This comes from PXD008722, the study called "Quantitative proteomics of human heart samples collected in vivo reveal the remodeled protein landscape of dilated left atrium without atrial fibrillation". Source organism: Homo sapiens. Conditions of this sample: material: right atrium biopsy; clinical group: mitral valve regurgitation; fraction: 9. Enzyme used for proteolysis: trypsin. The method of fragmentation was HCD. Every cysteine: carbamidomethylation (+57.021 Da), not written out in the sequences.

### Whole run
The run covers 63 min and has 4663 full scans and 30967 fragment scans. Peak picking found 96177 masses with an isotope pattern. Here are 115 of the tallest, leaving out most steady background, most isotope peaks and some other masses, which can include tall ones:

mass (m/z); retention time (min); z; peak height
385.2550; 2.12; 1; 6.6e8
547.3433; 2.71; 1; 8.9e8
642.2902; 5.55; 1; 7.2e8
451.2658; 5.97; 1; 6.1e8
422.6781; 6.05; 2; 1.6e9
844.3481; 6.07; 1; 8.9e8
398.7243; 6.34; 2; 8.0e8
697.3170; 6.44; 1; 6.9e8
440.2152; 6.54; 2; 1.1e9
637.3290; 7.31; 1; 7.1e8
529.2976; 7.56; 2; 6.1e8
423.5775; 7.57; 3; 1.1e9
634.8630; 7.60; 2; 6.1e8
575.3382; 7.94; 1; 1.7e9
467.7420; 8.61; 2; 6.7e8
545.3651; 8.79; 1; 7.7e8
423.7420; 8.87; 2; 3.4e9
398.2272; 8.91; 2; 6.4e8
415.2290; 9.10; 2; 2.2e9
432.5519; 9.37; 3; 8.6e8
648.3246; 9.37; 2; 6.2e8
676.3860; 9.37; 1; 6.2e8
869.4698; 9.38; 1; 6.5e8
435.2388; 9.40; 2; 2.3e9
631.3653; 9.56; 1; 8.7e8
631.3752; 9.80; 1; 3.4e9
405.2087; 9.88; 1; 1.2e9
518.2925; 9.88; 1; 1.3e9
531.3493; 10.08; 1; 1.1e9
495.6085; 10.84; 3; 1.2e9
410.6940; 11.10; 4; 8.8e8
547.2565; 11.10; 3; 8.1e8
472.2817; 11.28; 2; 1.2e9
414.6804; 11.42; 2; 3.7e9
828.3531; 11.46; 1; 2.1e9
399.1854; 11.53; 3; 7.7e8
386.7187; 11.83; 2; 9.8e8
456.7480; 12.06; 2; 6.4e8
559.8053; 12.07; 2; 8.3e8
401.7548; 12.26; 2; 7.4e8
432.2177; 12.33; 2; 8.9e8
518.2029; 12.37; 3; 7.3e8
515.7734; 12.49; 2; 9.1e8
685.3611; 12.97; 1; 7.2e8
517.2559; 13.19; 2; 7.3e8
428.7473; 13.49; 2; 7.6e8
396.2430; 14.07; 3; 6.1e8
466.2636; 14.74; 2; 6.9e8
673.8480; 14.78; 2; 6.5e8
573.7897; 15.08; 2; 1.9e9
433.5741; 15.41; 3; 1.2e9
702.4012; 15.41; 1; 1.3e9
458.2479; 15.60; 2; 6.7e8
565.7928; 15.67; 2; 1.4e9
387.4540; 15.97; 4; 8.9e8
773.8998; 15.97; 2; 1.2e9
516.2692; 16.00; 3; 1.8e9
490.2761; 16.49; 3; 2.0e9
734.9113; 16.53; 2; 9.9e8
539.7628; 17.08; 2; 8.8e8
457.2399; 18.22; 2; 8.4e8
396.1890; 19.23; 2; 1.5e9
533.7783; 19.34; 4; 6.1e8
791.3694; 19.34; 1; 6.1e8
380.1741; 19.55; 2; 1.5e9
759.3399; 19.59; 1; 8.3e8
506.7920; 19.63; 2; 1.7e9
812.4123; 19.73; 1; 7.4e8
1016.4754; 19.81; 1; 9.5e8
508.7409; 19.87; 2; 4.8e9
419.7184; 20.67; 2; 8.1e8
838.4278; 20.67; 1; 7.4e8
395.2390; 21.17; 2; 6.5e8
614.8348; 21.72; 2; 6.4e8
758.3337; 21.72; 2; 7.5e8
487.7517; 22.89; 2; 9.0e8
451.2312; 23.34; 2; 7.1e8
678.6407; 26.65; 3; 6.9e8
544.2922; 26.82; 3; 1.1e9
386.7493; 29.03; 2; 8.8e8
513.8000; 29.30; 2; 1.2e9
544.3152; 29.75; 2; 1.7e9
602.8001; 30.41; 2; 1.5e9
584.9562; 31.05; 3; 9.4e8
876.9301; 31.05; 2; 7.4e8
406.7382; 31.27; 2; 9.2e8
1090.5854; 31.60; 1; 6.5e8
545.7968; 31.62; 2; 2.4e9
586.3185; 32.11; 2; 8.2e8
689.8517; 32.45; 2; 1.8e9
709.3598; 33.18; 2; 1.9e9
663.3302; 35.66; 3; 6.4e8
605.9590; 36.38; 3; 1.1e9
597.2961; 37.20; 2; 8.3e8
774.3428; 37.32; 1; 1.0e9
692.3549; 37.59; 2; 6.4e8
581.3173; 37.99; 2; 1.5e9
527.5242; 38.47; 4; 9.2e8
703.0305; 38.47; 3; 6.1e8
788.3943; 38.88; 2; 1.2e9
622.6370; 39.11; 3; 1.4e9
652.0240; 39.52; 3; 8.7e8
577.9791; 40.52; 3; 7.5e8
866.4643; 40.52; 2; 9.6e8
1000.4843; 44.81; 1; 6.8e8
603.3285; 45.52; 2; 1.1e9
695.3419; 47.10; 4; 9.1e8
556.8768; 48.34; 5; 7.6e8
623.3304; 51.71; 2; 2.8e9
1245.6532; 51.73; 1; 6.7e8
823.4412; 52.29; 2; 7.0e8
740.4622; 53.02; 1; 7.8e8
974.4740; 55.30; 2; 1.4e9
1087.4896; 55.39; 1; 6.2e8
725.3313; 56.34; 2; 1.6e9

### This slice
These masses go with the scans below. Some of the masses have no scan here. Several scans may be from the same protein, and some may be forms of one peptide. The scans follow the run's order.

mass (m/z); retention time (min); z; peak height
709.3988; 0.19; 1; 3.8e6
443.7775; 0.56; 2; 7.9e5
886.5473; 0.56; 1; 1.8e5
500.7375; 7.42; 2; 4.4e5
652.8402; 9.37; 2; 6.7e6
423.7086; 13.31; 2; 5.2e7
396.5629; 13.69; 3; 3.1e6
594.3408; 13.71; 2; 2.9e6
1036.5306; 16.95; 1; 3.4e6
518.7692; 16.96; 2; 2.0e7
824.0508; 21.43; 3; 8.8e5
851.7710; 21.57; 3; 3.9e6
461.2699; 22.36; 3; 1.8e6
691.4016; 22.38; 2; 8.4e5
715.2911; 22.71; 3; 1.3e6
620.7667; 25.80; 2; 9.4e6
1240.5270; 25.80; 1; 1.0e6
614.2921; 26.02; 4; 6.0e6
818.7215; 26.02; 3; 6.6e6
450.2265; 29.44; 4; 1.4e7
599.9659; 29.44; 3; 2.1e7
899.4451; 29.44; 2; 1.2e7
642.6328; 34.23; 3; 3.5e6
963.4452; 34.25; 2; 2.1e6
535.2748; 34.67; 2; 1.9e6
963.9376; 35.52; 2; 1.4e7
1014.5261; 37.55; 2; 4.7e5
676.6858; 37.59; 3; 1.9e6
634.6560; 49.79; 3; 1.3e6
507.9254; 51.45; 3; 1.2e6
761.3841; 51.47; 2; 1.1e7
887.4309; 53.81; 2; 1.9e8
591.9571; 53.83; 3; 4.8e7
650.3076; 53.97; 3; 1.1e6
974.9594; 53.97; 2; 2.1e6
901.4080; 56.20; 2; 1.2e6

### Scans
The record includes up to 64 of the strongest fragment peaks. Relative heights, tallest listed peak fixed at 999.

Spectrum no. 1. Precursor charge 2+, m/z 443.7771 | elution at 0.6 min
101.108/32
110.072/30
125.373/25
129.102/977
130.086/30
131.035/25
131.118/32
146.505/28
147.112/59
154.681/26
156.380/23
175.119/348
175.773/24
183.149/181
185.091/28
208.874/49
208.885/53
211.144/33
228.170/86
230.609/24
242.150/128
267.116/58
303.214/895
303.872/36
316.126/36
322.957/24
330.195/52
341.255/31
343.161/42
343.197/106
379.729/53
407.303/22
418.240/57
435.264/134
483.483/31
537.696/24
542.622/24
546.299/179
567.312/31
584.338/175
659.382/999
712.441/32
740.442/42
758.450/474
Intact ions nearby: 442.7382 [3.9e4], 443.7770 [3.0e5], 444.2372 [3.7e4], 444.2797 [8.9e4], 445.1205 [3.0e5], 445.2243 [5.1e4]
Fragment ions: 175.119 = y1+; 303.214 = y2+; 418.240 = y3+; 546.299 = y4+; 659.382 = y5+; 330.195 = y5++; 758.450 = y6+; 379.729 = y6++; 228.170 = b2+; 341.255 = b3+; 584.338 = b5+; 712.441 = b6+; 740.442 = y6-H2O+; 211.144 = b2-NH3+; 567.312 = b5-NH3+; 101.108 = a1+; 435.264 = parent-NH3++; 242.150 = internal LQ
First choice: KVLQDKR (prob. 99%)

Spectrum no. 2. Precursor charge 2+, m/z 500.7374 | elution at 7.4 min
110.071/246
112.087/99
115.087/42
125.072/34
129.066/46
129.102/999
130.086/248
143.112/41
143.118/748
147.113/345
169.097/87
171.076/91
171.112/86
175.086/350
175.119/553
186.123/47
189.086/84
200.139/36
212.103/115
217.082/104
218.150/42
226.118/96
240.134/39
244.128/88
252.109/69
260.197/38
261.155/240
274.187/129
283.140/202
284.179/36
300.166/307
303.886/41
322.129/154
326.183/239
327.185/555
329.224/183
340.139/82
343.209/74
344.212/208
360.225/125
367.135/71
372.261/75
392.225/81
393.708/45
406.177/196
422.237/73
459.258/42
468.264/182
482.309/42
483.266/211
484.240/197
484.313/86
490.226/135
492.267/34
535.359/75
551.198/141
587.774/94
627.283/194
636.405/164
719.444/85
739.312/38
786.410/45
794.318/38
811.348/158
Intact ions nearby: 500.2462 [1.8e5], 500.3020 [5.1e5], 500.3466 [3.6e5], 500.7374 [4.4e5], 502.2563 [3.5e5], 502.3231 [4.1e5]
Fragment ions: nothing assigned
First choice: no peptide assigned

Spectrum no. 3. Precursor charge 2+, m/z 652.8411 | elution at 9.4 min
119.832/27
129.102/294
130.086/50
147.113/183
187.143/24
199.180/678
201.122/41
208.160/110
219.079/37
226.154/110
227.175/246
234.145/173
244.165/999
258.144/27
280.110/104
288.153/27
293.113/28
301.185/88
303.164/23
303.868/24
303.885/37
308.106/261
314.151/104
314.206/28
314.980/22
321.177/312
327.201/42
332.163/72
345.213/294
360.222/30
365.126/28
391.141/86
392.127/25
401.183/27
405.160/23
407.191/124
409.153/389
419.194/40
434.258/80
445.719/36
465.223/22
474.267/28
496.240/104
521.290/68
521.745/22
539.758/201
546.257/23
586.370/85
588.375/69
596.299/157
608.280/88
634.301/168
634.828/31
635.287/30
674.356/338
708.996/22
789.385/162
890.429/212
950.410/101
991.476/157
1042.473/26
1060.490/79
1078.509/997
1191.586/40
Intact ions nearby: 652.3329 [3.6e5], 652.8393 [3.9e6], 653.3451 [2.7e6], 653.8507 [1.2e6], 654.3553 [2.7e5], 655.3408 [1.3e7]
Fragment ions: nothing assigned
First choice: no peptide assigned

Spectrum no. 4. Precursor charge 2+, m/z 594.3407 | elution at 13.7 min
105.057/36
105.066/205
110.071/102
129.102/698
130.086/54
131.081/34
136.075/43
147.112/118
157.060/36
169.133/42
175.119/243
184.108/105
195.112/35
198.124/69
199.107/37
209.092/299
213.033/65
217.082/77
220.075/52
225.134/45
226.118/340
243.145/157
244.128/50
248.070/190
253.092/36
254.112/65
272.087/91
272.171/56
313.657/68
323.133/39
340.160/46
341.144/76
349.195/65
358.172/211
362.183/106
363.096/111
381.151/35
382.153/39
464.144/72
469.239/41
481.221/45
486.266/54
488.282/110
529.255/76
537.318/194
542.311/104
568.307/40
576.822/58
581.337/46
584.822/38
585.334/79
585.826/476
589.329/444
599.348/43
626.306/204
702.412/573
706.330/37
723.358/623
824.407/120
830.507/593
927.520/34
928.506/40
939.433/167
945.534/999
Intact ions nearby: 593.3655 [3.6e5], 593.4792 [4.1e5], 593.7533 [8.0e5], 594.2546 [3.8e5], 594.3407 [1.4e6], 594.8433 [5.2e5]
Fragment ions: 175.119 = y1+; 488.282 = y4+; 589.329 = y5+; 702.412 = y6+; 830.507 = y7+; 945.534 = y8+; 537.318 = y9++; 243.145 = b2+; 358.172 = b3+; 486.266 = b4+; 599.348 = b5+; 927.520 = y8-H2O+; 928.506 = y8-NH3+; 225.134 = b2-H2O+; 226.118 = b2-NH3+; 340.160 = b3-H2O+; 341.144 = b3-NH3+; 469.239 = b4-NH3+; 581.337 = b5-H2O+; 585.334 = parent-H2O++; 585.826 = parent-NH3++; 244.128 = internal KD
First choice: NKDKLTALER (prob. 99%)
Another precursor seems to contribute: SCDTPPPCPR (2+, m/z 593.75): 248.070 = b2+; 272.171 = y2+; 363.096 = b3+; 464.144 = b4+; 529.255 = y4+; 626.306 = y5+; 723.358 = y6+; 824.407 = y7+; 939.433 = y8+

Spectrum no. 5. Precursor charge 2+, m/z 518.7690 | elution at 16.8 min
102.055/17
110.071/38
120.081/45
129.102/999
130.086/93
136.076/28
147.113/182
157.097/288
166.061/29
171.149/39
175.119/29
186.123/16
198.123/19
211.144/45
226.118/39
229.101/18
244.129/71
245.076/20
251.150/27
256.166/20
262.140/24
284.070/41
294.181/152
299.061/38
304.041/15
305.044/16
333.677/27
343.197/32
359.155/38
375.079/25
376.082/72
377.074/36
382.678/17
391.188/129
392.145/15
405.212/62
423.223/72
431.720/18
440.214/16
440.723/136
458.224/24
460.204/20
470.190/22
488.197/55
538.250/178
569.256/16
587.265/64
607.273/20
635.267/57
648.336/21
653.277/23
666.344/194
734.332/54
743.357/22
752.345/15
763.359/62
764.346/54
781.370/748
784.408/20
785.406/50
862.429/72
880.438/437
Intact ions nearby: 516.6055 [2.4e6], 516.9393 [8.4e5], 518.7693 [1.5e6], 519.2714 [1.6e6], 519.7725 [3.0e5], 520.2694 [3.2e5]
Fragment ions: 147.113 = y1+; 294.181 = y2+; 423.223 = y3+; 538.250 = y4+; 666.344 = y5+; 333.677 = y5++; 781.370 = y6+; 391.188 = y6++; 880.438 = y7+; 440.723 = y7++; 157.097 = b2+; 256.166 = b3+; 743.357 = b7+; 130.086 = y1-NH3+; 405.212 = y3-H2O+; 648.336 = y5-H2O+; 763.359 = y6-H2O+; 764.346 = y6-NH3+; 382.678 = y6-NH3++; 862.429 = y7-H2O+; 431.720 = y7-H2O++; 129.102 = a2+; 244.129 = internal N(deam)K; 245.076 = internal DE; 343.197 = internal VN(deam)K; 359.155 = internal N(deam)KD; 392.145 = internal DEF; 458.224 = internal VN(deam)KD; 488.197 = internal N(deam)KDE; 102.055 = imm(E); 120.081 = imm(F)
First choice: GVVN(deam)KDEFK (prob. 99%)

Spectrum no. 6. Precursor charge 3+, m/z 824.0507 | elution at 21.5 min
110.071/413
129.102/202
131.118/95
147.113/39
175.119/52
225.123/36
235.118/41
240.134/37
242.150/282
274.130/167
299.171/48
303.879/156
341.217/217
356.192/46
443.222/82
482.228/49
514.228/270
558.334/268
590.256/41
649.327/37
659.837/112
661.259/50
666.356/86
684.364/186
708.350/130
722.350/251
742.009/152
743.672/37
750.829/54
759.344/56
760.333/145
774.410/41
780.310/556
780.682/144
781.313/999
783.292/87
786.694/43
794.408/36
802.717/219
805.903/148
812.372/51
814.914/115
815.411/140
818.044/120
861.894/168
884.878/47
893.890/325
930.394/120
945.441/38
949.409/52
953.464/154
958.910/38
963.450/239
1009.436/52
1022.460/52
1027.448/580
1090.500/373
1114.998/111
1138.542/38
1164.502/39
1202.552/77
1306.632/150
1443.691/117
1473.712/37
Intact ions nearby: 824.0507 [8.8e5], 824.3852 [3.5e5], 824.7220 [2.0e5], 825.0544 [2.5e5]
Fragment ions: 356.192 = y3+; 443.222 = y4+; 590.256 = y5+; 930.394 = y9+; 1027.448 = y10+; 514.228 = y10++; 1164.502 = y11+; 759.344 = y15++; 893.890 = y18++; 1022.460 = y20++; 1114.998 = y22++; 743.672 = y22+++; 242.150 = b2+; 299.171 = b3+; 684.364 = b6+; 953.464 = b9+; 1138.542 = b11+; 1306.632 = b13+; 1443.691 = b14+; 722.350 = b14++; 963.450 = y10-CH4SO+; 1009.436 = y10-H2O+; 482.228 = y10-CH4SO++; 750.829 = y15-NH3++; 861.894 = y18-CH4SO++; 884.878 = y18-H2O++; 949.409 = y19-H2O++; 225.123 = b2-NH3+; 666.356 = b6-H2O+; 802.717 = parent-CH4SO+++; 818.044 = parent-H2O+++; 235.118 = internal HP; 110.071 = imm(H)
First choice: LQGQKEPGDQGPAHPPGADM(ox)SHSL (prob. 99%)

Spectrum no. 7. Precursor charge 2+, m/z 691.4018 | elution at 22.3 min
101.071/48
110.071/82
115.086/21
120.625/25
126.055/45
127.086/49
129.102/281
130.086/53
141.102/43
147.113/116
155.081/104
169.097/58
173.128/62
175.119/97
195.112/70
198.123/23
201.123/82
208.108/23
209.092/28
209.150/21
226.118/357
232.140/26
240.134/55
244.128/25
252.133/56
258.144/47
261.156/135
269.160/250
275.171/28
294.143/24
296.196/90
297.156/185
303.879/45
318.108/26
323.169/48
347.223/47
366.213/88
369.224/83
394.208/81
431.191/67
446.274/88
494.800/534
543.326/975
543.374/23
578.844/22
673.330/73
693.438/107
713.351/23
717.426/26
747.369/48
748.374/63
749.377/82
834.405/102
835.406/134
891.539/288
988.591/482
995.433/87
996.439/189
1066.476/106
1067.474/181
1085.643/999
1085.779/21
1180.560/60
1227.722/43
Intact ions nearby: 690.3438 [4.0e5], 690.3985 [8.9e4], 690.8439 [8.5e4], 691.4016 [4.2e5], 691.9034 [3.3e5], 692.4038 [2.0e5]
Fragment ions: 175.119 = y1+; 369.224 = y3+; 693.438 = y6+; 891.539 = y8+; 446.274 = y8++; 988.591 = y9+; 494.800 = y9++; 1085.643 = y10+; 543.326 = y10++; 578.844 = y11++; 1227.722 = y12+; 155.081 = b2+; 226.118 = b3+; 297.156 = b4+; 394.208 = b5+; 208.108 = b3-H2O+; 127.086 = a2+; 198.123 = a3+; 269.160 = a4+; 366.213 = a5+; 141.102 = internal PA-CO; 169.097 = internal PA; 195.112 = internal PP; 240.134 = internal PAA
First choice: GPAAPPPTPVKPPR (prob. 99%)

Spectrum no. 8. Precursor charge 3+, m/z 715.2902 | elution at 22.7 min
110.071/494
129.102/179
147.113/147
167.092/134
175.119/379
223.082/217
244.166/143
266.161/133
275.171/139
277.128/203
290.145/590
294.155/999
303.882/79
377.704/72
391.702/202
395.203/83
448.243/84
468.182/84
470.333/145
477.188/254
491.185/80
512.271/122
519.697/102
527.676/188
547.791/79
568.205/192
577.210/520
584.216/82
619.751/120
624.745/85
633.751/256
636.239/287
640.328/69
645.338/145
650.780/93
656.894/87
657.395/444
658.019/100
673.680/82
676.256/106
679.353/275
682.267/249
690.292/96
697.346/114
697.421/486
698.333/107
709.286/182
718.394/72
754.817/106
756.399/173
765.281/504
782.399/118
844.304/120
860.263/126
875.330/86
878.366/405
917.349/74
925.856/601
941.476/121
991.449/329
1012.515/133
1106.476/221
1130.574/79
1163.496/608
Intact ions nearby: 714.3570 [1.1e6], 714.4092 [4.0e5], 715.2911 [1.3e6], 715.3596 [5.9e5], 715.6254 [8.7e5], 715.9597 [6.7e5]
Fragment ions: nothing assigned
First choice: no reliable match

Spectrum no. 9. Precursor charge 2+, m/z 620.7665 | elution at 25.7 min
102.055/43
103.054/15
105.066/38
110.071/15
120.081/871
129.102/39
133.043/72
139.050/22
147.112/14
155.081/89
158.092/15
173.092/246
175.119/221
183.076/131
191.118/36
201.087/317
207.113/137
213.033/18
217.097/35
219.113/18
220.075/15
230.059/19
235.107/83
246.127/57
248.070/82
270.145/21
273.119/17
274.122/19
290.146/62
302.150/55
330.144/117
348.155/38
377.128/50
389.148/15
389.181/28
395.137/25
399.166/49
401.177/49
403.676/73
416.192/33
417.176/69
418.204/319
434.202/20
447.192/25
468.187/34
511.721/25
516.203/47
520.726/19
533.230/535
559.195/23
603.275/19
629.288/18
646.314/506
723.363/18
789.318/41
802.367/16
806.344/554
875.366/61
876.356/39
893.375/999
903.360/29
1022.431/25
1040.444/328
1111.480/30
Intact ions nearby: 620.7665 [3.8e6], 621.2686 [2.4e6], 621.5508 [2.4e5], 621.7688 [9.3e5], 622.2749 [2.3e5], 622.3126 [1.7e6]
Fragment ions: 175.119 = y1+; 290.146 = y2+; 418.204 = y3+; 533.230 = y4+; 646.314 = y5+; 806.344 = y6+; 403.676 = y6++; 893.375 = y7+; 447.192 = y7++; 1040.444 = y8+; 520.726 = y8++; 1111.480 = y9+; 201.087 = b2+; 348.155 = b3+; 158.092 = y1-NH3+; 273.119 = y2-NH3+; 401.177 = y3-NH3+; 516.203 = y4-NH3+; 629.288 = y5-NH3+; 789.318 = y6-NH3+; 875.366 = y7-H2O+; 876.356 = y7-NH3+; 1022.431 = y8-H2O+; 511.721 = y8-H2O++; 183.076 = b2-H2O+; 330.144 = b3-H2O+; 417.176 = b4-H2O+; 102.055 = a1+; 173.092 = a2+; 191.118 = internal AF-CO; 207.113 = internal FS-CO; 217.097 = internal FS-H2O; 219.113 = internal AF; 220.075 = internal SC-CO; 230.059 = internal SC-H2O; 235.107 = internal FS; 246.127 = internal CI-CO; 248.070 = internal SC; 274.122 = internal CI; 377.128 = internal FSC-H2O; 389.148 = internal CID; 395.137 = internal FSC; 120.081 = imm(F); 133.043 = imm(C(cam))
First choice: EAFSCIDQN(deam)R (prob. 99%)

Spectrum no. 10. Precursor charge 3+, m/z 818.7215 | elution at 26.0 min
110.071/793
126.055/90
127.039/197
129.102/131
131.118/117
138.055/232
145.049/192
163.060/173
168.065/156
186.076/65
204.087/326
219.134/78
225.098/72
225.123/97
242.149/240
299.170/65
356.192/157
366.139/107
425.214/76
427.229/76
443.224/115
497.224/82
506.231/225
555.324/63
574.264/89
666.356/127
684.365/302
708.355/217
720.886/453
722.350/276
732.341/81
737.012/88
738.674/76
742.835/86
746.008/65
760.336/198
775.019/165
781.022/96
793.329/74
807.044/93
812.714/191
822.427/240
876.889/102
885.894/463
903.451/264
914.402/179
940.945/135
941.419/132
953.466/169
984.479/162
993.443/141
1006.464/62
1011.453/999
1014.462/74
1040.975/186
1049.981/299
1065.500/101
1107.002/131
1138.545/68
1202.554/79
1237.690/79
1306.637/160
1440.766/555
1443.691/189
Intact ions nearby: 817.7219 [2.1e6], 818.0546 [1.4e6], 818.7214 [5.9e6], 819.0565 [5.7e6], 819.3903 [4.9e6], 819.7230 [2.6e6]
Against scan 6, the neutral mass is about 15.99 Da lighter. Recurring here: that scan's b6+, b9+, b11+, b13+, b14+, b14++, y3+ and y4+. Shifted by that mass, divided by the ion's charge: scan 6's y5+ to 574.264, y9+ to 914.402, y10+ to 1011.453, y10++ to 506.231, y18++ to 885.894.
Fragment ions: 219.134 = y2+; 356.192 = y3+; 443.224 = y4+; 574.264 = y5+; 914.402 = y9+; 1011.453 = y10+; 506.231 = y10++; 885.894 = y18++; 1014.462 = y20++; 1107.002 = y22++; 781.022 = y23+++; 242.149 = b2+; 299.170 = b3+; 427.229 = b4+; 555.324 = b5+; 684.365 = b6+; 953.466 = b9+; 1138.545 = b11+; 1306.637 = b13+; 1443.691 = b14+; 722.350 = b14++; 940.945 = b19++; 1006.464 = b20++; 1049.981 = b21++; 425.214 = y4-H2O+; 993.443 = y10-H2O+; 497.224 = y10-H2O++; 742.835 = y15-NH3++; 876.889 = y18-H2O++; 941.419 = y19-H2O++; 225.123 = b2-NH3+; 666.356 = b6-H2O+; 1040.975 = b21-H2O++; 812.714 = parent-H2O+++; 225.098 = internal SH; 110.071 = imm(H)
First choice: LQGQKEPGDQGPAHPPGADMSHSL (prob. 99%)

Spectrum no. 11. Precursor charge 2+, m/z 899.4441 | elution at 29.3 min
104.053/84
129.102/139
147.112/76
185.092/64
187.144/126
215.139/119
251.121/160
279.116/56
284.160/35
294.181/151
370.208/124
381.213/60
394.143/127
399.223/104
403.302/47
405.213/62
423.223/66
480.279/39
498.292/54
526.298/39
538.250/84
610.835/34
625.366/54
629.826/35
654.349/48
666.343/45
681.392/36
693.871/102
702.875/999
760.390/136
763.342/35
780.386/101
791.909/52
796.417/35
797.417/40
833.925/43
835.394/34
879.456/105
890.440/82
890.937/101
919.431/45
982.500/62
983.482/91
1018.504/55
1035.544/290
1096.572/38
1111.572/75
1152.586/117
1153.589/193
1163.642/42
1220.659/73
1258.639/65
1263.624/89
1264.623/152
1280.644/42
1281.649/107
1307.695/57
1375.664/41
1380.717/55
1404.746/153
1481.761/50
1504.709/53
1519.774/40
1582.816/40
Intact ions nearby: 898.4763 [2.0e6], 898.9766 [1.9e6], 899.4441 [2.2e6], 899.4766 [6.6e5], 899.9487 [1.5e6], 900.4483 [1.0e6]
Against scan 5, the neutral mass is about 761.35 Da heavier. The peaks in common include scan 5's y1+, y2+, y3+, y4+ and y5+. Shifted by that mass: that scan's b7+ to 1504.709 (b14+ here).
Fragment ions: 147.112 = y1+; 294.181 = y2+; 423.223 = y3+; 538.250 = y4+; 666.343 = y5+; 780.386 = y6+; 879.456 = y7+; 1035.544 = y9+; 1163.642 = y10+; 1220.659 = y11+; 610.835 = y11++; 1307.695 = y12+; 654.349 = y12++; 1404.746 = y13+; 702.875 = y13++; 1519.774 = y14+; 760.390 = y14++; 833.925 = y15++; 279.116 = b2+; 394.143 = b3+; 763.342 = b7+; 919.431 = b9+; 1018.504 = b10+; 1375.664 = b13+; 1504.709 = b14+; 129.102 = y1-H2O+; 405.213 = y3-H2O+; 693.871 = y13-H2O++; 251.121 = a2+; 890.440 = parent-H2O++; 890.937 = parent-NH3++; 185.092 = internal PS; 370.208 = internal PSGK; 526.298 = internal PSGKGV; 104.053 = imm(M)
First choice: MFDPSGKGVVNKDEFK (prob. 99%)

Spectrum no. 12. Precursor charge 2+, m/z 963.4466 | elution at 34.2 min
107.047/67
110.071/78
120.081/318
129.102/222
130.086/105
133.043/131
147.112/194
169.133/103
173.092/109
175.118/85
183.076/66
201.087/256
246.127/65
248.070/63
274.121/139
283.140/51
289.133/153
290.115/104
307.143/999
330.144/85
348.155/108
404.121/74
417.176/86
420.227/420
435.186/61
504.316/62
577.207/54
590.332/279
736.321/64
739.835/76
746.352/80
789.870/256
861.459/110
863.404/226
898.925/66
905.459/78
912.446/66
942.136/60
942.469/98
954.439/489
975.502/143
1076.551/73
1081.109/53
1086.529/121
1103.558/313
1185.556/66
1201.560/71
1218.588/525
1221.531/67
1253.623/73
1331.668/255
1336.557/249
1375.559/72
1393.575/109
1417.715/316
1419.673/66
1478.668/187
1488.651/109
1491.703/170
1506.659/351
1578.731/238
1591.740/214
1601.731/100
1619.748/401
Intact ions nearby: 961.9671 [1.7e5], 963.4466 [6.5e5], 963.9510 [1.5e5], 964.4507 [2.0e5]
Compared with scan 9, this peptide measures about 685.36 Da heavier. Recurring here: scan 9's b2+ and b3+. Moved by the same mass: that scan's y2+ to 975.502 (y8+ here), y3+ to 1103.558 (y9+ here), y4+ to 1218.588 (y10+ here), y5+ to 1331.668 (y11+ here), y6+ to 1491.703 (y12+ here).
Fragment ions: 147.112 = y1+; 307.143 = y2+; 420.227 = y3+; 590.332 = y5+; 861.459 = y7+; 975.502 = y8+; 1103.558 = y9+; 1218.588 = y10+; 1331.668 = y11+; 1491.703 = y12+; 746.352 = y12++; 1578.731 = y13+; 789.870 = y13++; 863.404 = y14++; 898.925 = y15++; 201.087 = b2+; 348.155 = b3+; 435.186 = b4+; 1221.531 = b10+; 1336.557 = b11+; 1393.575 = b12+; 1506.659 = b13+; 1619.748 = b14+; 129.102 = y1-H2O+; 130.086 = y1-NH3+; 289.133 = y2-H2O+; 290.115 = y2-NH3+; 1086.529 = y9-NH3+; 1201.560 = y10-NH3+; 183.076 = b2-H2O+; 330.144 = b3-H2O+; 417.176 = b4-H2O+; 577.207 = b5-H2O+; 1375.559 = b12-H2O+; 1488.651 = b13-H2O+; 1601.731 = b14-H2O+; 173.092 = a2+; 1478.668 = a13+; 1591.740 = a14+; 954.439 = parent-H2O++; 246.127 = internal CI-CO; 248.070 = internal SC; 274.121 = internal CI; 120.081 = imm(F); 133.043 = imm(C(cam))
First choice: EAFSCIDQNRDGIICK (prob. 99%)

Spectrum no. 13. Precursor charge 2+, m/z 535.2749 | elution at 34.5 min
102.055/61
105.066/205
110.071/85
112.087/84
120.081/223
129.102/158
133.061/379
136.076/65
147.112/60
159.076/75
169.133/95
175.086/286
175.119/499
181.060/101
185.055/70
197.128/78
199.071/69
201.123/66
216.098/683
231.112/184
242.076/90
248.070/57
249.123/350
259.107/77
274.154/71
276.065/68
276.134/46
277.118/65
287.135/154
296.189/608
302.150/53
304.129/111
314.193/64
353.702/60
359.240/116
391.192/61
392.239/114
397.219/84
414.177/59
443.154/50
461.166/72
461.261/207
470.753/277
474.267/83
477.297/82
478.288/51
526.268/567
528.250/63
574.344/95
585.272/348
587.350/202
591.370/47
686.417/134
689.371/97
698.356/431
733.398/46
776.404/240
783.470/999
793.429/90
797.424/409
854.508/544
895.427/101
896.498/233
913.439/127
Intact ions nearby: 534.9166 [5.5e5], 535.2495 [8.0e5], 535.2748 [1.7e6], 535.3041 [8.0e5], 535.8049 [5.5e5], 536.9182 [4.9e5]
Fragment ions: 175.119 = y1+; 478.288 = y3+; 591.370 = y4+; 296.189 = y4++; 353.702 = y5++; 793.429 = y6+; 397.219 = y6++; 470.753 = y7++; 277.118 = b2+; 895.427 = b7+; 314.193 = y2-NH3+; 461.261 = y3-NH3+; 574.344 = y4-NH3+; 689.371 = y5-NH3+; 776.404 = y6-NH3+; 259.107 = b2-H2O+; 461.166 = b4-H2O+; 102.055 = a1+; 249.123 = a2+; 526.268 = parent-H2O++; 112.087 = imm(R-NH3); 120.081 = imm(F)
First choice: EFSDIFRR (prob. 99%)

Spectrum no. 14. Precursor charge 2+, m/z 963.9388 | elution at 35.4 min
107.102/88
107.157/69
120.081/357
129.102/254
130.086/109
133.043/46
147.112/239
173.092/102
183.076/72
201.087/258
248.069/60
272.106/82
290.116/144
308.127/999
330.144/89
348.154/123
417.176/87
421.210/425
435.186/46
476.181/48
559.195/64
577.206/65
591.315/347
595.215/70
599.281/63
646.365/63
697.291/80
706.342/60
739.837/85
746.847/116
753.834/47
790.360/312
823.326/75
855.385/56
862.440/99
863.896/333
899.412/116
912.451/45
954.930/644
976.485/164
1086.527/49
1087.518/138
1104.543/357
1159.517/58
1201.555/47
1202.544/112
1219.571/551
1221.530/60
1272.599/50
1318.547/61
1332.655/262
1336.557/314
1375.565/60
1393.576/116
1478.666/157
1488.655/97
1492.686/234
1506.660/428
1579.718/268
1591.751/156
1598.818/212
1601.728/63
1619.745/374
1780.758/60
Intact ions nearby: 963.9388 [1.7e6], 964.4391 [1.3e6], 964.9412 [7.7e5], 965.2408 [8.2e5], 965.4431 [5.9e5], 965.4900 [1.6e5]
Fragment ions: nothing assigned
First choice: no peptide assigned

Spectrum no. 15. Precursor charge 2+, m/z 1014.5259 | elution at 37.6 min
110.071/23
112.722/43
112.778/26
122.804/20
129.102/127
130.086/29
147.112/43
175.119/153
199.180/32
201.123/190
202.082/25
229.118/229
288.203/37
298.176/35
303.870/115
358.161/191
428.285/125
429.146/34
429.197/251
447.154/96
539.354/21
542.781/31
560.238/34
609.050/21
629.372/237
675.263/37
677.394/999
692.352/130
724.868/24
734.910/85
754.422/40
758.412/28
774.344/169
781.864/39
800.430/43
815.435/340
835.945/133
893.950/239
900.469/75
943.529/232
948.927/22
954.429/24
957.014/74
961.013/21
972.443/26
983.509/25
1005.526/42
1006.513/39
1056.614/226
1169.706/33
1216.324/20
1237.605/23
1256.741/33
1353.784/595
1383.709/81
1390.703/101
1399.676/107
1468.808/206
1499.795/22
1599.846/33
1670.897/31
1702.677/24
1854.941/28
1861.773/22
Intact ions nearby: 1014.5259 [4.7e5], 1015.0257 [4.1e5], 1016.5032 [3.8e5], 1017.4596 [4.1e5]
Fragment ions: 175.119 = y1+; 629.372 = y6+; 758.412 = y7+; 815.435 = y8+; 943.529 = y9+; 1056.614 = y10+; 1169.706 = y11+; 1256.741 = y12+; 1353.784 = y13+; 677.394 = y13++; 1468.808 = y14+; 734.910 = y14++; 1599.846 = y15+; 800.430 = y15++; 1670.897 = y16+; 835.945 = y16++; 900.469 = y17++; 957.014 = y18++; 229.118 = b2+; 358.161 = b3+; 429.197 = b4+; 560.238 = b5+; 675.263 = b6+; 972.443 = b9+; 1399.676 = b13+; 954.429 = b9-H2O+; 201.123 = a2+; 1005.526 = parent-H2O++; 298.176 = internal PSI; 447.154 = internal EAMD; 539.354 = internal PSILK
First choice: DIEAMDPSILKGEPATGKR (prob. 99%)

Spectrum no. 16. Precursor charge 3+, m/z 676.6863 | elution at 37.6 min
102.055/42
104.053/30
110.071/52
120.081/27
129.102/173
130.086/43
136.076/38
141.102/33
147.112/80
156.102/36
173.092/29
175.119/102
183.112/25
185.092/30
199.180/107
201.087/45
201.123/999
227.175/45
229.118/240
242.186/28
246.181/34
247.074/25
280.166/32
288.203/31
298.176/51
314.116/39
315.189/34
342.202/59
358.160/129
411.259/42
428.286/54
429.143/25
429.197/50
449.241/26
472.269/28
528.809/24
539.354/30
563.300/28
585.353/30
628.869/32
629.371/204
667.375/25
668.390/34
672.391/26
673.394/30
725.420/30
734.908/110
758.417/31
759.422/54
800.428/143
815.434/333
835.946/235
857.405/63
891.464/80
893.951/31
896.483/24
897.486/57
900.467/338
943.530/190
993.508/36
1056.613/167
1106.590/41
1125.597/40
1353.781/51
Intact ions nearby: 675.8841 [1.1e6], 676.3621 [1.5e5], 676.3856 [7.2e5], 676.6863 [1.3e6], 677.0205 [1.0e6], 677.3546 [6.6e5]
Same neutral mass as scan 15, at another charge and at about the same time. Recurring here: scan 15's y8+, y9+, y10+, y13+, y14++, y15++, y16++ and y17++.
Fragment ions: 175.119 = y1+; 629.371 = y6+; 315.189 = y6++; 758.417 = y7+; 815.434 = y8+; 943.530 = y9+; 472.269 = y9++; 1056.613 = y10+; 528.809 = y10++; 585.353 = y11++; 628.869 = y12++; 1353.781 = y13+; 734.908 = y14++; 800.428 = y15++; 835.946 = y16++; 900.467 = y17++; 229.118 = b2+; 358.160 = b3+; 429.197 = b4+; 668.390 = y13-H2O++; 891.464 = y17-H2O++; 201.123 = a2+; 173.092 = internal AT; 185.092 = internal PS; 199.180 = internal IL-CO; 201.087 = internal EA; 227.175 = internal IL; 242.186 = internal LK; 247.074 = internal MD; 280.166 = internal PSI-H2O; 298.176 = internal PSI; 411.259 = internal PSIL; 539.354 = internal PSILK; 102.055 = imm(E); 104.053 = imm(M)
First choice: DIEAMDPSILKGEPATGKR (prob. 99%)

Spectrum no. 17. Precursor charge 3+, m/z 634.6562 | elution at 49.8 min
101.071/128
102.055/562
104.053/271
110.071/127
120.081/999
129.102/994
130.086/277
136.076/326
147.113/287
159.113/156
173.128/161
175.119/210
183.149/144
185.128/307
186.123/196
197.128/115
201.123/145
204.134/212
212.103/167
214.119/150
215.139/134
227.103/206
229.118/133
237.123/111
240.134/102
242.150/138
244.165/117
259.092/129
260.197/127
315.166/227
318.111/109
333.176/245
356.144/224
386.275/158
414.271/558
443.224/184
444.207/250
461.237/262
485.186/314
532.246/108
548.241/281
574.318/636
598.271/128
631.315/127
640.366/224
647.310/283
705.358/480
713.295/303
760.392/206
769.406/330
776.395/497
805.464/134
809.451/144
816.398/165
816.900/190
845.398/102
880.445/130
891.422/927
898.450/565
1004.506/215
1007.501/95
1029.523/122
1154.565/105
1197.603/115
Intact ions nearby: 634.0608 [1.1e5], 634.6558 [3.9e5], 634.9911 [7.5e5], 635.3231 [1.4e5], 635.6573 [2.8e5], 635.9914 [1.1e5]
Fragment ions: 147.113 = y1+; 204.134 = y2+; 333.176 = y3+; 461.237 = y4+; 574.318 = y5+; 705.358 = y6+; 776.395 = y7+; 891.422 = y8+; 1004.506 = y9+; 414.271 = b4+; 640.366 = b6+; 769.406 = b7+; 898.450 = b8+; 1197.603 = b11+; 129.102 = y1-H2O+; 130.086 = y1-NH3+; 186.123 = y2-H2O+; 315.166 = y3-H2O+; 443.224 = y4-H2O+; 444.207 = y4-NH3+; 880.445 = b8-H2O+; 386.275 = a4+; 197.128 = internal VP; 201.123 = internal LD-CO; 227.103 = internal PE; 229.118 = internal LD; 242.150 = internal LQ; 259.092 = internal EE; 318.111 = internal DAM; 356.144 = internal PEE; 485.186 = internal PEEE; 598.271 = internal PEEEL; 713.295 = internal PEEELD; 101.071 = imm(Q); 102.055 = imm(E); 104.053 = imm(M)
First choice: KVSVPEEELDAMLQEGK (prob. 99%)

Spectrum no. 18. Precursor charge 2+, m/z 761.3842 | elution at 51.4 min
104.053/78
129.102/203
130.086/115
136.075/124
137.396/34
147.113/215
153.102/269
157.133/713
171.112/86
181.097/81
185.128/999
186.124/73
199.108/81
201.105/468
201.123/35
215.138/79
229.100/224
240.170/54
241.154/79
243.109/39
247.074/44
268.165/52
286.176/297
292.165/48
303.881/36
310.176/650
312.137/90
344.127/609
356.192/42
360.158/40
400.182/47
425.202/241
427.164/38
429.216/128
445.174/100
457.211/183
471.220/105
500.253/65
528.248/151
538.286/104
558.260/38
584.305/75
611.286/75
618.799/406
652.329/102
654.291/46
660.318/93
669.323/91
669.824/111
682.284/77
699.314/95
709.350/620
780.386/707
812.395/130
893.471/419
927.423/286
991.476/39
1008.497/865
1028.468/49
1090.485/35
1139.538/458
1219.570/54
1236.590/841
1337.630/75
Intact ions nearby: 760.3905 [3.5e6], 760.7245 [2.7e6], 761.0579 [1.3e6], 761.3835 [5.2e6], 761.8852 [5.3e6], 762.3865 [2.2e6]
Fragment ions: 147.113 = y1+; 310.176 = y2+; 425.202 = y3+; 538.286 = y4+; 652.329 = y5+; 709.350 = y6+; 780.386 = y7+; 893.471 = y8+; 1008.497 = y9+; 1139.538 = y10+; 1236.590 = y11+; 618.799 = y11++; 1337.630 = y12+; 669.323 = y12++; 185.128 = b2+; 286.176 = b3+; 129.102 = y1-H2O+; 130.086 = y1-NH3+; 292.165 = y2-H2O+; 991.476 = y9-NH3+; 1219.570 = y11-NH3+; 660.318 = y12-H2O++; 268.165 = b3-H2O+; 611.286 = b6-H2O+; 157.133 = a2+; 171.112 = internal TP-CO; 181.097 = internal TP-H2O; 199.108 = internal TP; 201.105 = internal PM-CO; 215.138 = internal LT; 229.100 = internal PM; 243.109 = internal AGN; 247.074 = internal MD; 344.127 = internal PMD; 356.192 = internal LAGN; 360.158 = internal MDL; 400.182 = internal GNID; 445.174 = internal TPMD; 457.211 = internal PMDL; 528.248 = internal PMDLA; 104.053 = imm(M); 136.075 = imm(Y); 669.824 = y12++ isotope
First choice: ALTPMDLAGNIDYK (prob. 99%)

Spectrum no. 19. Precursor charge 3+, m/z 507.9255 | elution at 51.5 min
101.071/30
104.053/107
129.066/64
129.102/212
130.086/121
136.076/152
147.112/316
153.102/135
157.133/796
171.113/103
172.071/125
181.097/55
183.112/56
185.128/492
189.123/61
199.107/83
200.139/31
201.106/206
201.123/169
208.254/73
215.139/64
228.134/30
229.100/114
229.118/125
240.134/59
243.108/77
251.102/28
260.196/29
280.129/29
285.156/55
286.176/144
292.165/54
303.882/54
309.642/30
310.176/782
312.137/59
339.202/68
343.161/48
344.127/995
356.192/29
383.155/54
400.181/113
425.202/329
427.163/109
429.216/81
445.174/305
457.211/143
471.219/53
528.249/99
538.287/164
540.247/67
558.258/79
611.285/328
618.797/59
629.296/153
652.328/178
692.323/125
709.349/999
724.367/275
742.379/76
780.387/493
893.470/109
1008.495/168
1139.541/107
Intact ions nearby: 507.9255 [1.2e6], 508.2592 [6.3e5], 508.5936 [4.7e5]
Same neutral mass as scan 18, at another charge and at about the same time. Shared peaks include that scan's y4+, y5+, y6+, y7+, y8+, y9+, y10+ and y11++.
Fragment ions: 147.112 = y1+; 310.176 = y2+; 425.202 = y3+; 538.287 = y4+; 652.328 = y5+; 709.349 = y6+; 780.387 = y7+; 893.470 = y8+; 1008.495 = y9+; 1139.541 = y10+; 618.797 = y11++; 185.128 = b2+; 286.176 = b3+; 629.296 = b6+; 742.379 = b7+; 129.102 = y1-H2O+; 130.086 = y1-NH3+; 292.165 = y2-H2O+; 692.323 = y6-NH3+; 611.285 = b6-H2O+; 724.367 = b7-H2O+; 157.133 = a2+; 101.071 = internal AG-CO; 129.066 = internal AG; 171.113 = internal TP-CO; 172.071 = internal GN; 181.097 = internal TP-H2O; 199.107 = internal TP; 200.139 = internal NI-CO; 201.106 = internal PM-CO; 201.123 = internal DL-CO; 215.139 = internal LT; 228.134 = internal NI; 229.100 = internal PM; 229.118 = internal DL; 243.108 = internal AGN; 285.156 = internal GNI; 343.161 = internal NID; 344.127 = internal PMD; 356.192 = internal LAGN; 400.181 = internal GNID; 445.174 = internal TPMD; 457.211 = internal PMDL; 528.249 = internal PMDLA; 104.053 = imm(M); 136.076 = imm(Y)
First choice: ALTPMDLAGNIDYK (prob. 99%)

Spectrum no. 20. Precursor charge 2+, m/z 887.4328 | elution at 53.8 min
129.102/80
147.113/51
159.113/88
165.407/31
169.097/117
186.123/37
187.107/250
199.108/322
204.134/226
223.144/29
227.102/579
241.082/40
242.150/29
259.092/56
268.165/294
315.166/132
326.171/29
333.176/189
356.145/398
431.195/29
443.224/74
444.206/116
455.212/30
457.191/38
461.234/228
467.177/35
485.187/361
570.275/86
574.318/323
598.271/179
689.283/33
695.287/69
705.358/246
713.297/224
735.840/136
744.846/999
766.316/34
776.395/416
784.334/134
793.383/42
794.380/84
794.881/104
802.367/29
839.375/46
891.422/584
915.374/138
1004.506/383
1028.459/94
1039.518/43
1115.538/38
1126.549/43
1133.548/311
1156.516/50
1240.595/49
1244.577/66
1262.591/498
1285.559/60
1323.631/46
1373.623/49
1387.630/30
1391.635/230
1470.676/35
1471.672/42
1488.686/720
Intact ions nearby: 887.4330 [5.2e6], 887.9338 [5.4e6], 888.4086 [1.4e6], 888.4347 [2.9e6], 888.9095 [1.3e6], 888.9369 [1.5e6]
Compared with scan 17, this peptide measures about 128.10 Da lighter. Shared peaks include scan 17's y2+, y3+, y4+, y5+, y6+, y7+, y8+ and y9+.
Fragment ions: 147.113 = y1+; 204.134 = y2+; 333.176 = y3+; 461.234 = y4+; 574.318 = y5+; 705.358 = y6+; 776.395 = y7+; 891.422 = y8+; 1004.506 = y9+; 1133.548 = y10+; 1262.591 = y11+; 1391.635 = y12+; 1488.686 = y13+; 744.846 = y13++; 794.380 = y14++; 187.107 = b2+; 129.102 = y1-H2O+; 186.123 = y2-H2O+; 315.166 = y3-H2O+; 443.224 = y4-H2O+; 444.206 = y4-NH3+; 1115.538 = y10-H2O+; 1244.577 = y11-H2O+; 1373.623 = y12-H2O+; 1470.676 = y13-H2O+; 1471.672 = y13-NH3+; 735.840 = y13-H2O++; 169.097 = b2-H2O+; 268.165 = b3-H2O+; 159.113 = a2+; 199.108 = internal PE-CO; 227.102 = internal PE; 241.082 = internal EE-H2O; 242.150 = internal LQ; 259.092 = internal EE; 326.171 = internal VPE; 356.145 = internal PEE; 431.195 = internal LDAM; 455.212 = internal VPEE; 485.187 = internal PEEE; 598.271 = internal PEEEL; 713.297 = internal PEEELD; 794.881 = y14++ isotope
First choice: VSVPEEELDAMLQEGK (prob. 99%)

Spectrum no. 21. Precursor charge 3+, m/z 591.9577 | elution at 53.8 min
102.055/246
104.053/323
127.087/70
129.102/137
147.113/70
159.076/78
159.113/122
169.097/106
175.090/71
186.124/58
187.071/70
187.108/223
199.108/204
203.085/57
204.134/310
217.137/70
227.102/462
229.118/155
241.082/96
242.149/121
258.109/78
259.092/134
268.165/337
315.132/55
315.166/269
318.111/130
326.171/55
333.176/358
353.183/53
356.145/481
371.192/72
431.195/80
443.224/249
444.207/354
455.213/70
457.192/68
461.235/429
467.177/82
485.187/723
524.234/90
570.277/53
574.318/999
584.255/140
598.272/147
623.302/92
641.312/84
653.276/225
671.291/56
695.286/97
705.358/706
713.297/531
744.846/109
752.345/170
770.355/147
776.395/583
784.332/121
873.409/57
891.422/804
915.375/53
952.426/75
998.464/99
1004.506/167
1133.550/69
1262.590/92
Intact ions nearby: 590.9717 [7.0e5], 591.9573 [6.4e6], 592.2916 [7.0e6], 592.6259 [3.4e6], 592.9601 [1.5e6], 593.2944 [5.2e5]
The same neutral mass as scan 20, in a different charge state and at about the same time. Recurring here: that scan's y5+, y6+, y7+, y8+, y9+, y10+, y11+ and y13++.
Fragment ions: 147.113 = y1+; 204.134 = y2+; 333.176 = y3+; 461.235 = y4+; 574.318 = y5+; 705.358 = y6+; 353.183 = y6++; 776.395 = y7+; 891.422 = y8+; 1004.506 = y9+; 1133.550 = y10+; 1262.590 = y11+; 744.846 = y13++; 187.108 = b2+; 641.312 = b6+; 770.355 = b7+; 998.464 = b9+; 129.102 = y1-H2O+; 186.124 = y2-H2O+; 315.166 = y3-H2O+; 443.224 = y4-H2O+; 444.207 = y4-NH3+; 873.409 = y8-H2O+; 169.097 = b2-H2O+; 268.165 = b3-H2O+; 623.302 = b6-H2O+; 752.345 = b7-H2O+; 159.113 = a2+; 159.076 = internal DA-CO; 175.090 = internal AM-CO; 187.071 = internal DA; 199.108 = internal PE-CO; 203.085 = internal AM; 227.102 = internal PE; 229.118 = internal LD; 241.082 = internal EE-H2O; 242.149 = internal LQ; 258.109 = internal QE; 259.092 = internal EE; 315.132 = internal QEG; 318.111 = internal DAM; 326.171 = internal VPE; 356.145 = internal PEE; 371.192 = internal LQE; 431.195 = internal LDAM; 455.213 = internal VPEE; 485.187 = internal PEEE; 598.272 = internal PEEEL; 713.297 = internal PEEELD; 102.055 = imm(E); 104.053 = imm(M)
First choice: VSVPEEELDAMLQEGK (prob. 99%)

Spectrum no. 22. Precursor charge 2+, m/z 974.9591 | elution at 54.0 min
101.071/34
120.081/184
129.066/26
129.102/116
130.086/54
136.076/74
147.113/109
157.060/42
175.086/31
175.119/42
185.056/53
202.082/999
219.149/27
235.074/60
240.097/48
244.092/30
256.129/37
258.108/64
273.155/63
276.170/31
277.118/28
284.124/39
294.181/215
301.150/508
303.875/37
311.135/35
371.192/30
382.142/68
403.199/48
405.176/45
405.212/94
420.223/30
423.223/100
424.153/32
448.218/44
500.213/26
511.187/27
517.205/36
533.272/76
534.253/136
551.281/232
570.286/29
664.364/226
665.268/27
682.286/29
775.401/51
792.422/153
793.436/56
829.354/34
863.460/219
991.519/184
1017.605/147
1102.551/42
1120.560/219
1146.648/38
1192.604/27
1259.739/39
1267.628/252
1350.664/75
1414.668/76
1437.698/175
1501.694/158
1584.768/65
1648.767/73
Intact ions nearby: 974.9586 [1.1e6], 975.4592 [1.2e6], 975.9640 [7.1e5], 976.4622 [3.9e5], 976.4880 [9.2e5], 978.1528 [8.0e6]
Fragment ions: 147.113 = y1+; 294.181 = y2+; 423.223 = y3+; 551.281 = y4+; 664.364 = y5+; 792.422 = y6+; 863.460 = y7+; 991.519 = y8+; 1120.560 = y9+; 1267.628 = y10+; 1414.668 = y11+; 1501.694 = y12+; 1648.767 = y13+; 202.082 = b2+; 301.150 = b3+; 448.218 = b4+; 682.286 = b6+; 829.354 = b7+; 129.102 = y1-H2O+; 130.086 = y1-NH3+; 276.170 = y2-H2O+; 405.212 = y3-H2O+; 533.272 = y4-H2O+; 534.253 = y4-NH3+; 775.401 = y6-NH3+; 1102.551 = y9-H2O+; 1350.664 = y11-CH4SO+; 1437.698 = y12-CH4SO+; 1584.768 = y13-CH4SO+; 185.056 = b2-NH3+; 284.124 = b3-NH3+; 273.155 = a3+; 420.223 = a4+; 235.074 = internal SM(ox); 240.097 = internal EQ-H2O; 258.108 = internal EQ; 277.118 = internal FE; 371.192 = internal IQE; 382.142 = internal FSM(ox); 405.176 = internal FEQ; 424.153 = internal M(ox)FE; 511.187 = internal SM(ox)FE; 101.071 = imm(Q); 120.081 = imm(F)
First choice: SNVFSM(ox)FEQAQIQEFK (prob. 99%)

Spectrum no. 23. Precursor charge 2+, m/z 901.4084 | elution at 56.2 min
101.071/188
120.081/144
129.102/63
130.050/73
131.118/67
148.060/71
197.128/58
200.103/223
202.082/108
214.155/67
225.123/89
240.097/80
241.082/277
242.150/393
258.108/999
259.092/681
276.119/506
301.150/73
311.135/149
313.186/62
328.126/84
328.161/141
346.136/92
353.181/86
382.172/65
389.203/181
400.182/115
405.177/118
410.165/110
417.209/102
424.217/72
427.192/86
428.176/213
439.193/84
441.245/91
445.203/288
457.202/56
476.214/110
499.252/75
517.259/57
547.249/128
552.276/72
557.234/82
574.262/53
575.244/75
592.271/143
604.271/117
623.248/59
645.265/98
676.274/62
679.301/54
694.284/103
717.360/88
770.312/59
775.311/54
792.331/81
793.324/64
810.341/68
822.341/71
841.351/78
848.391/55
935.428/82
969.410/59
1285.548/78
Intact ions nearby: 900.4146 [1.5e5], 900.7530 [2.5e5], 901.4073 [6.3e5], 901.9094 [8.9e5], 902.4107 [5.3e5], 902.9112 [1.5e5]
Fragment ions: 148.060 = y1+; 276.119 = y2+; 389.203 = y3+; 517.259 = y4+; 346.136 = b4+; 445.203 = b5+; 592.271 = b6+; 679.301 = b7+; 810.341 = b8+; 1285.548 = b12+; 130.050 = y1-H2O+; 258.108 = y2-H2O+; 259.092 = y2-NH3+; 499.252 = y4-H2O+; 328.126 = b4-H2O+; 427.192 = b5-H2O+; 428.176 = b5-NH3+; 574.262 = b6-H2O+; 575.244 = b6-NH3+; 792.331 = b8-H2O+; 793.324 = b8-NH3+; 417.209 = a5+; 200.103 = internal QA; 202.082 = internal SN; 214.155 = internal QI-CO; 242.150 = internal QI; 301.150 = internal SNV; 313.186 = internal AQI; 328.161 = internal QAQ; 405.177 = internal FEQ; 441.245 = internal QAQI; 457.202 = internal EQAQ; 476.214 = internal FEQA; 101.071 = imm(Q); 120.081 = imm(F)
First choice: GSSNVFSMFEQAQIQE (prob. 99%)

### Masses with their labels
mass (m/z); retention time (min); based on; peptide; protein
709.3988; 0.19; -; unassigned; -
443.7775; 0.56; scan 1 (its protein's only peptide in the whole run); KVLQDKR; GSK3A (or a close relative) (rests on one peptide)
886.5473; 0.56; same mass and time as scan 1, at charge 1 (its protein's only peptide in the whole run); KVLQDKR; GSK3A (or a close relative) (rests on one peptide)
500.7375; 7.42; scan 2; unassigned; -
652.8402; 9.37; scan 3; unassigned; -
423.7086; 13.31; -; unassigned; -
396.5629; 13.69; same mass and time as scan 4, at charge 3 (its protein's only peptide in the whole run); NKDKLTALER; STYXL2 (rests on one peptide)
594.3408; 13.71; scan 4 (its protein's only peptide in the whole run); NKDKLTALER; STYXL2 (rests on one peptide)
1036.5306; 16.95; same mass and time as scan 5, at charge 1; GVVN(deam)KDEFK; MYL7
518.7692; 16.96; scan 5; GVVN(deam)KDEFK; MYL7
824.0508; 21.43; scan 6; LQGQKEPGDQGPAHPPGADM(ox)SHSL; MRPS2
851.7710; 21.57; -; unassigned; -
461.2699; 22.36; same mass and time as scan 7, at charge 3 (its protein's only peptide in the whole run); GPAAPPPTPVKPPR; CAVIN3 (rests on one peptide)
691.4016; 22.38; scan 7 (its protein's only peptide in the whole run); GPAAPPPTPVKPPR; CAVIN3 (rests on one peptide)
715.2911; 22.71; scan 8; unassigned; -
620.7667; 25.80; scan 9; EAFSCIDQN(deam)R; MYL7
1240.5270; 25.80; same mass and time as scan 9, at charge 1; EAFSCIDQN(deam)R; MYL7
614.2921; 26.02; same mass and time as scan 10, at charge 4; LQGQKEPGDQGPAHPPGADMSHSL; MRPS2
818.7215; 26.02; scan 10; LQGQKEPGDQGPAHPPGADMSHSL; MRPS2
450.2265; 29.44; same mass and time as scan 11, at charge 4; MFDPSGKGVVNKDEFK; MYL7
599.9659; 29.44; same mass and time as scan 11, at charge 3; MFDPSGKGVVNKDEFK; MYL7
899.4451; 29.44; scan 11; MFDPSGKGVVNKDEFK; MYL7
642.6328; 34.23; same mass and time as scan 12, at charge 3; EAFSCIDQNRDGIICK; MYL7
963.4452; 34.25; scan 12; EAFSCIDQNRDGIICK; MYL7
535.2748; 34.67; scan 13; EFSDIFRR; NSF
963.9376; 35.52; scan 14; unassigned; -
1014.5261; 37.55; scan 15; DIEAMDPSILKGEPATGKR; NSF
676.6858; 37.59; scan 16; DIEAMDPSILKGEPATGKR; NSF
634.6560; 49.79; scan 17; KVSVPEEELDAMLQEGK; MYL7
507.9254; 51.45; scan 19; ALTPMDLAGNIDYK; MYL7
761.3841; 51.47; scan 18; ALTPMDLAGNIDYK; MYL7
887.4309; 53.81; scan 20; VSVPEEELDAMLQEGK; MYL7
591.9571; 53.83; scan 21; VSVPEEELDAMLQEGK; MYL7
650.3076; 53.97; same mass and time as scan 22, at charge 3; SNVFSM(ox)FEQAQIQEFK; MYL7
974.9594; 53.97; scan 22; SNVFSM(ox)FEQAQIQEFK; MYL7
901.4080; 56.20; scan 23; GSSNVFSMFEQAQIQE; MYL7

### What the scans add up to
- Scans 5, 9, 11, 12, 17, 18, 19, 20, 21, 22 and 23: 9 peptides of Myosin regulatory light chain 2, atrial isoform (MYL7, Q01449). These scans cover residues 21-54, 66-82, 113-128 and 148-161 of its 175 residues.
- Scans 13, 15 and 16: 2 peptides of Vesicle-fusing ATPase (NSF, P46459). These scans cover residues 151-169 and 226-233 of its 744 residues.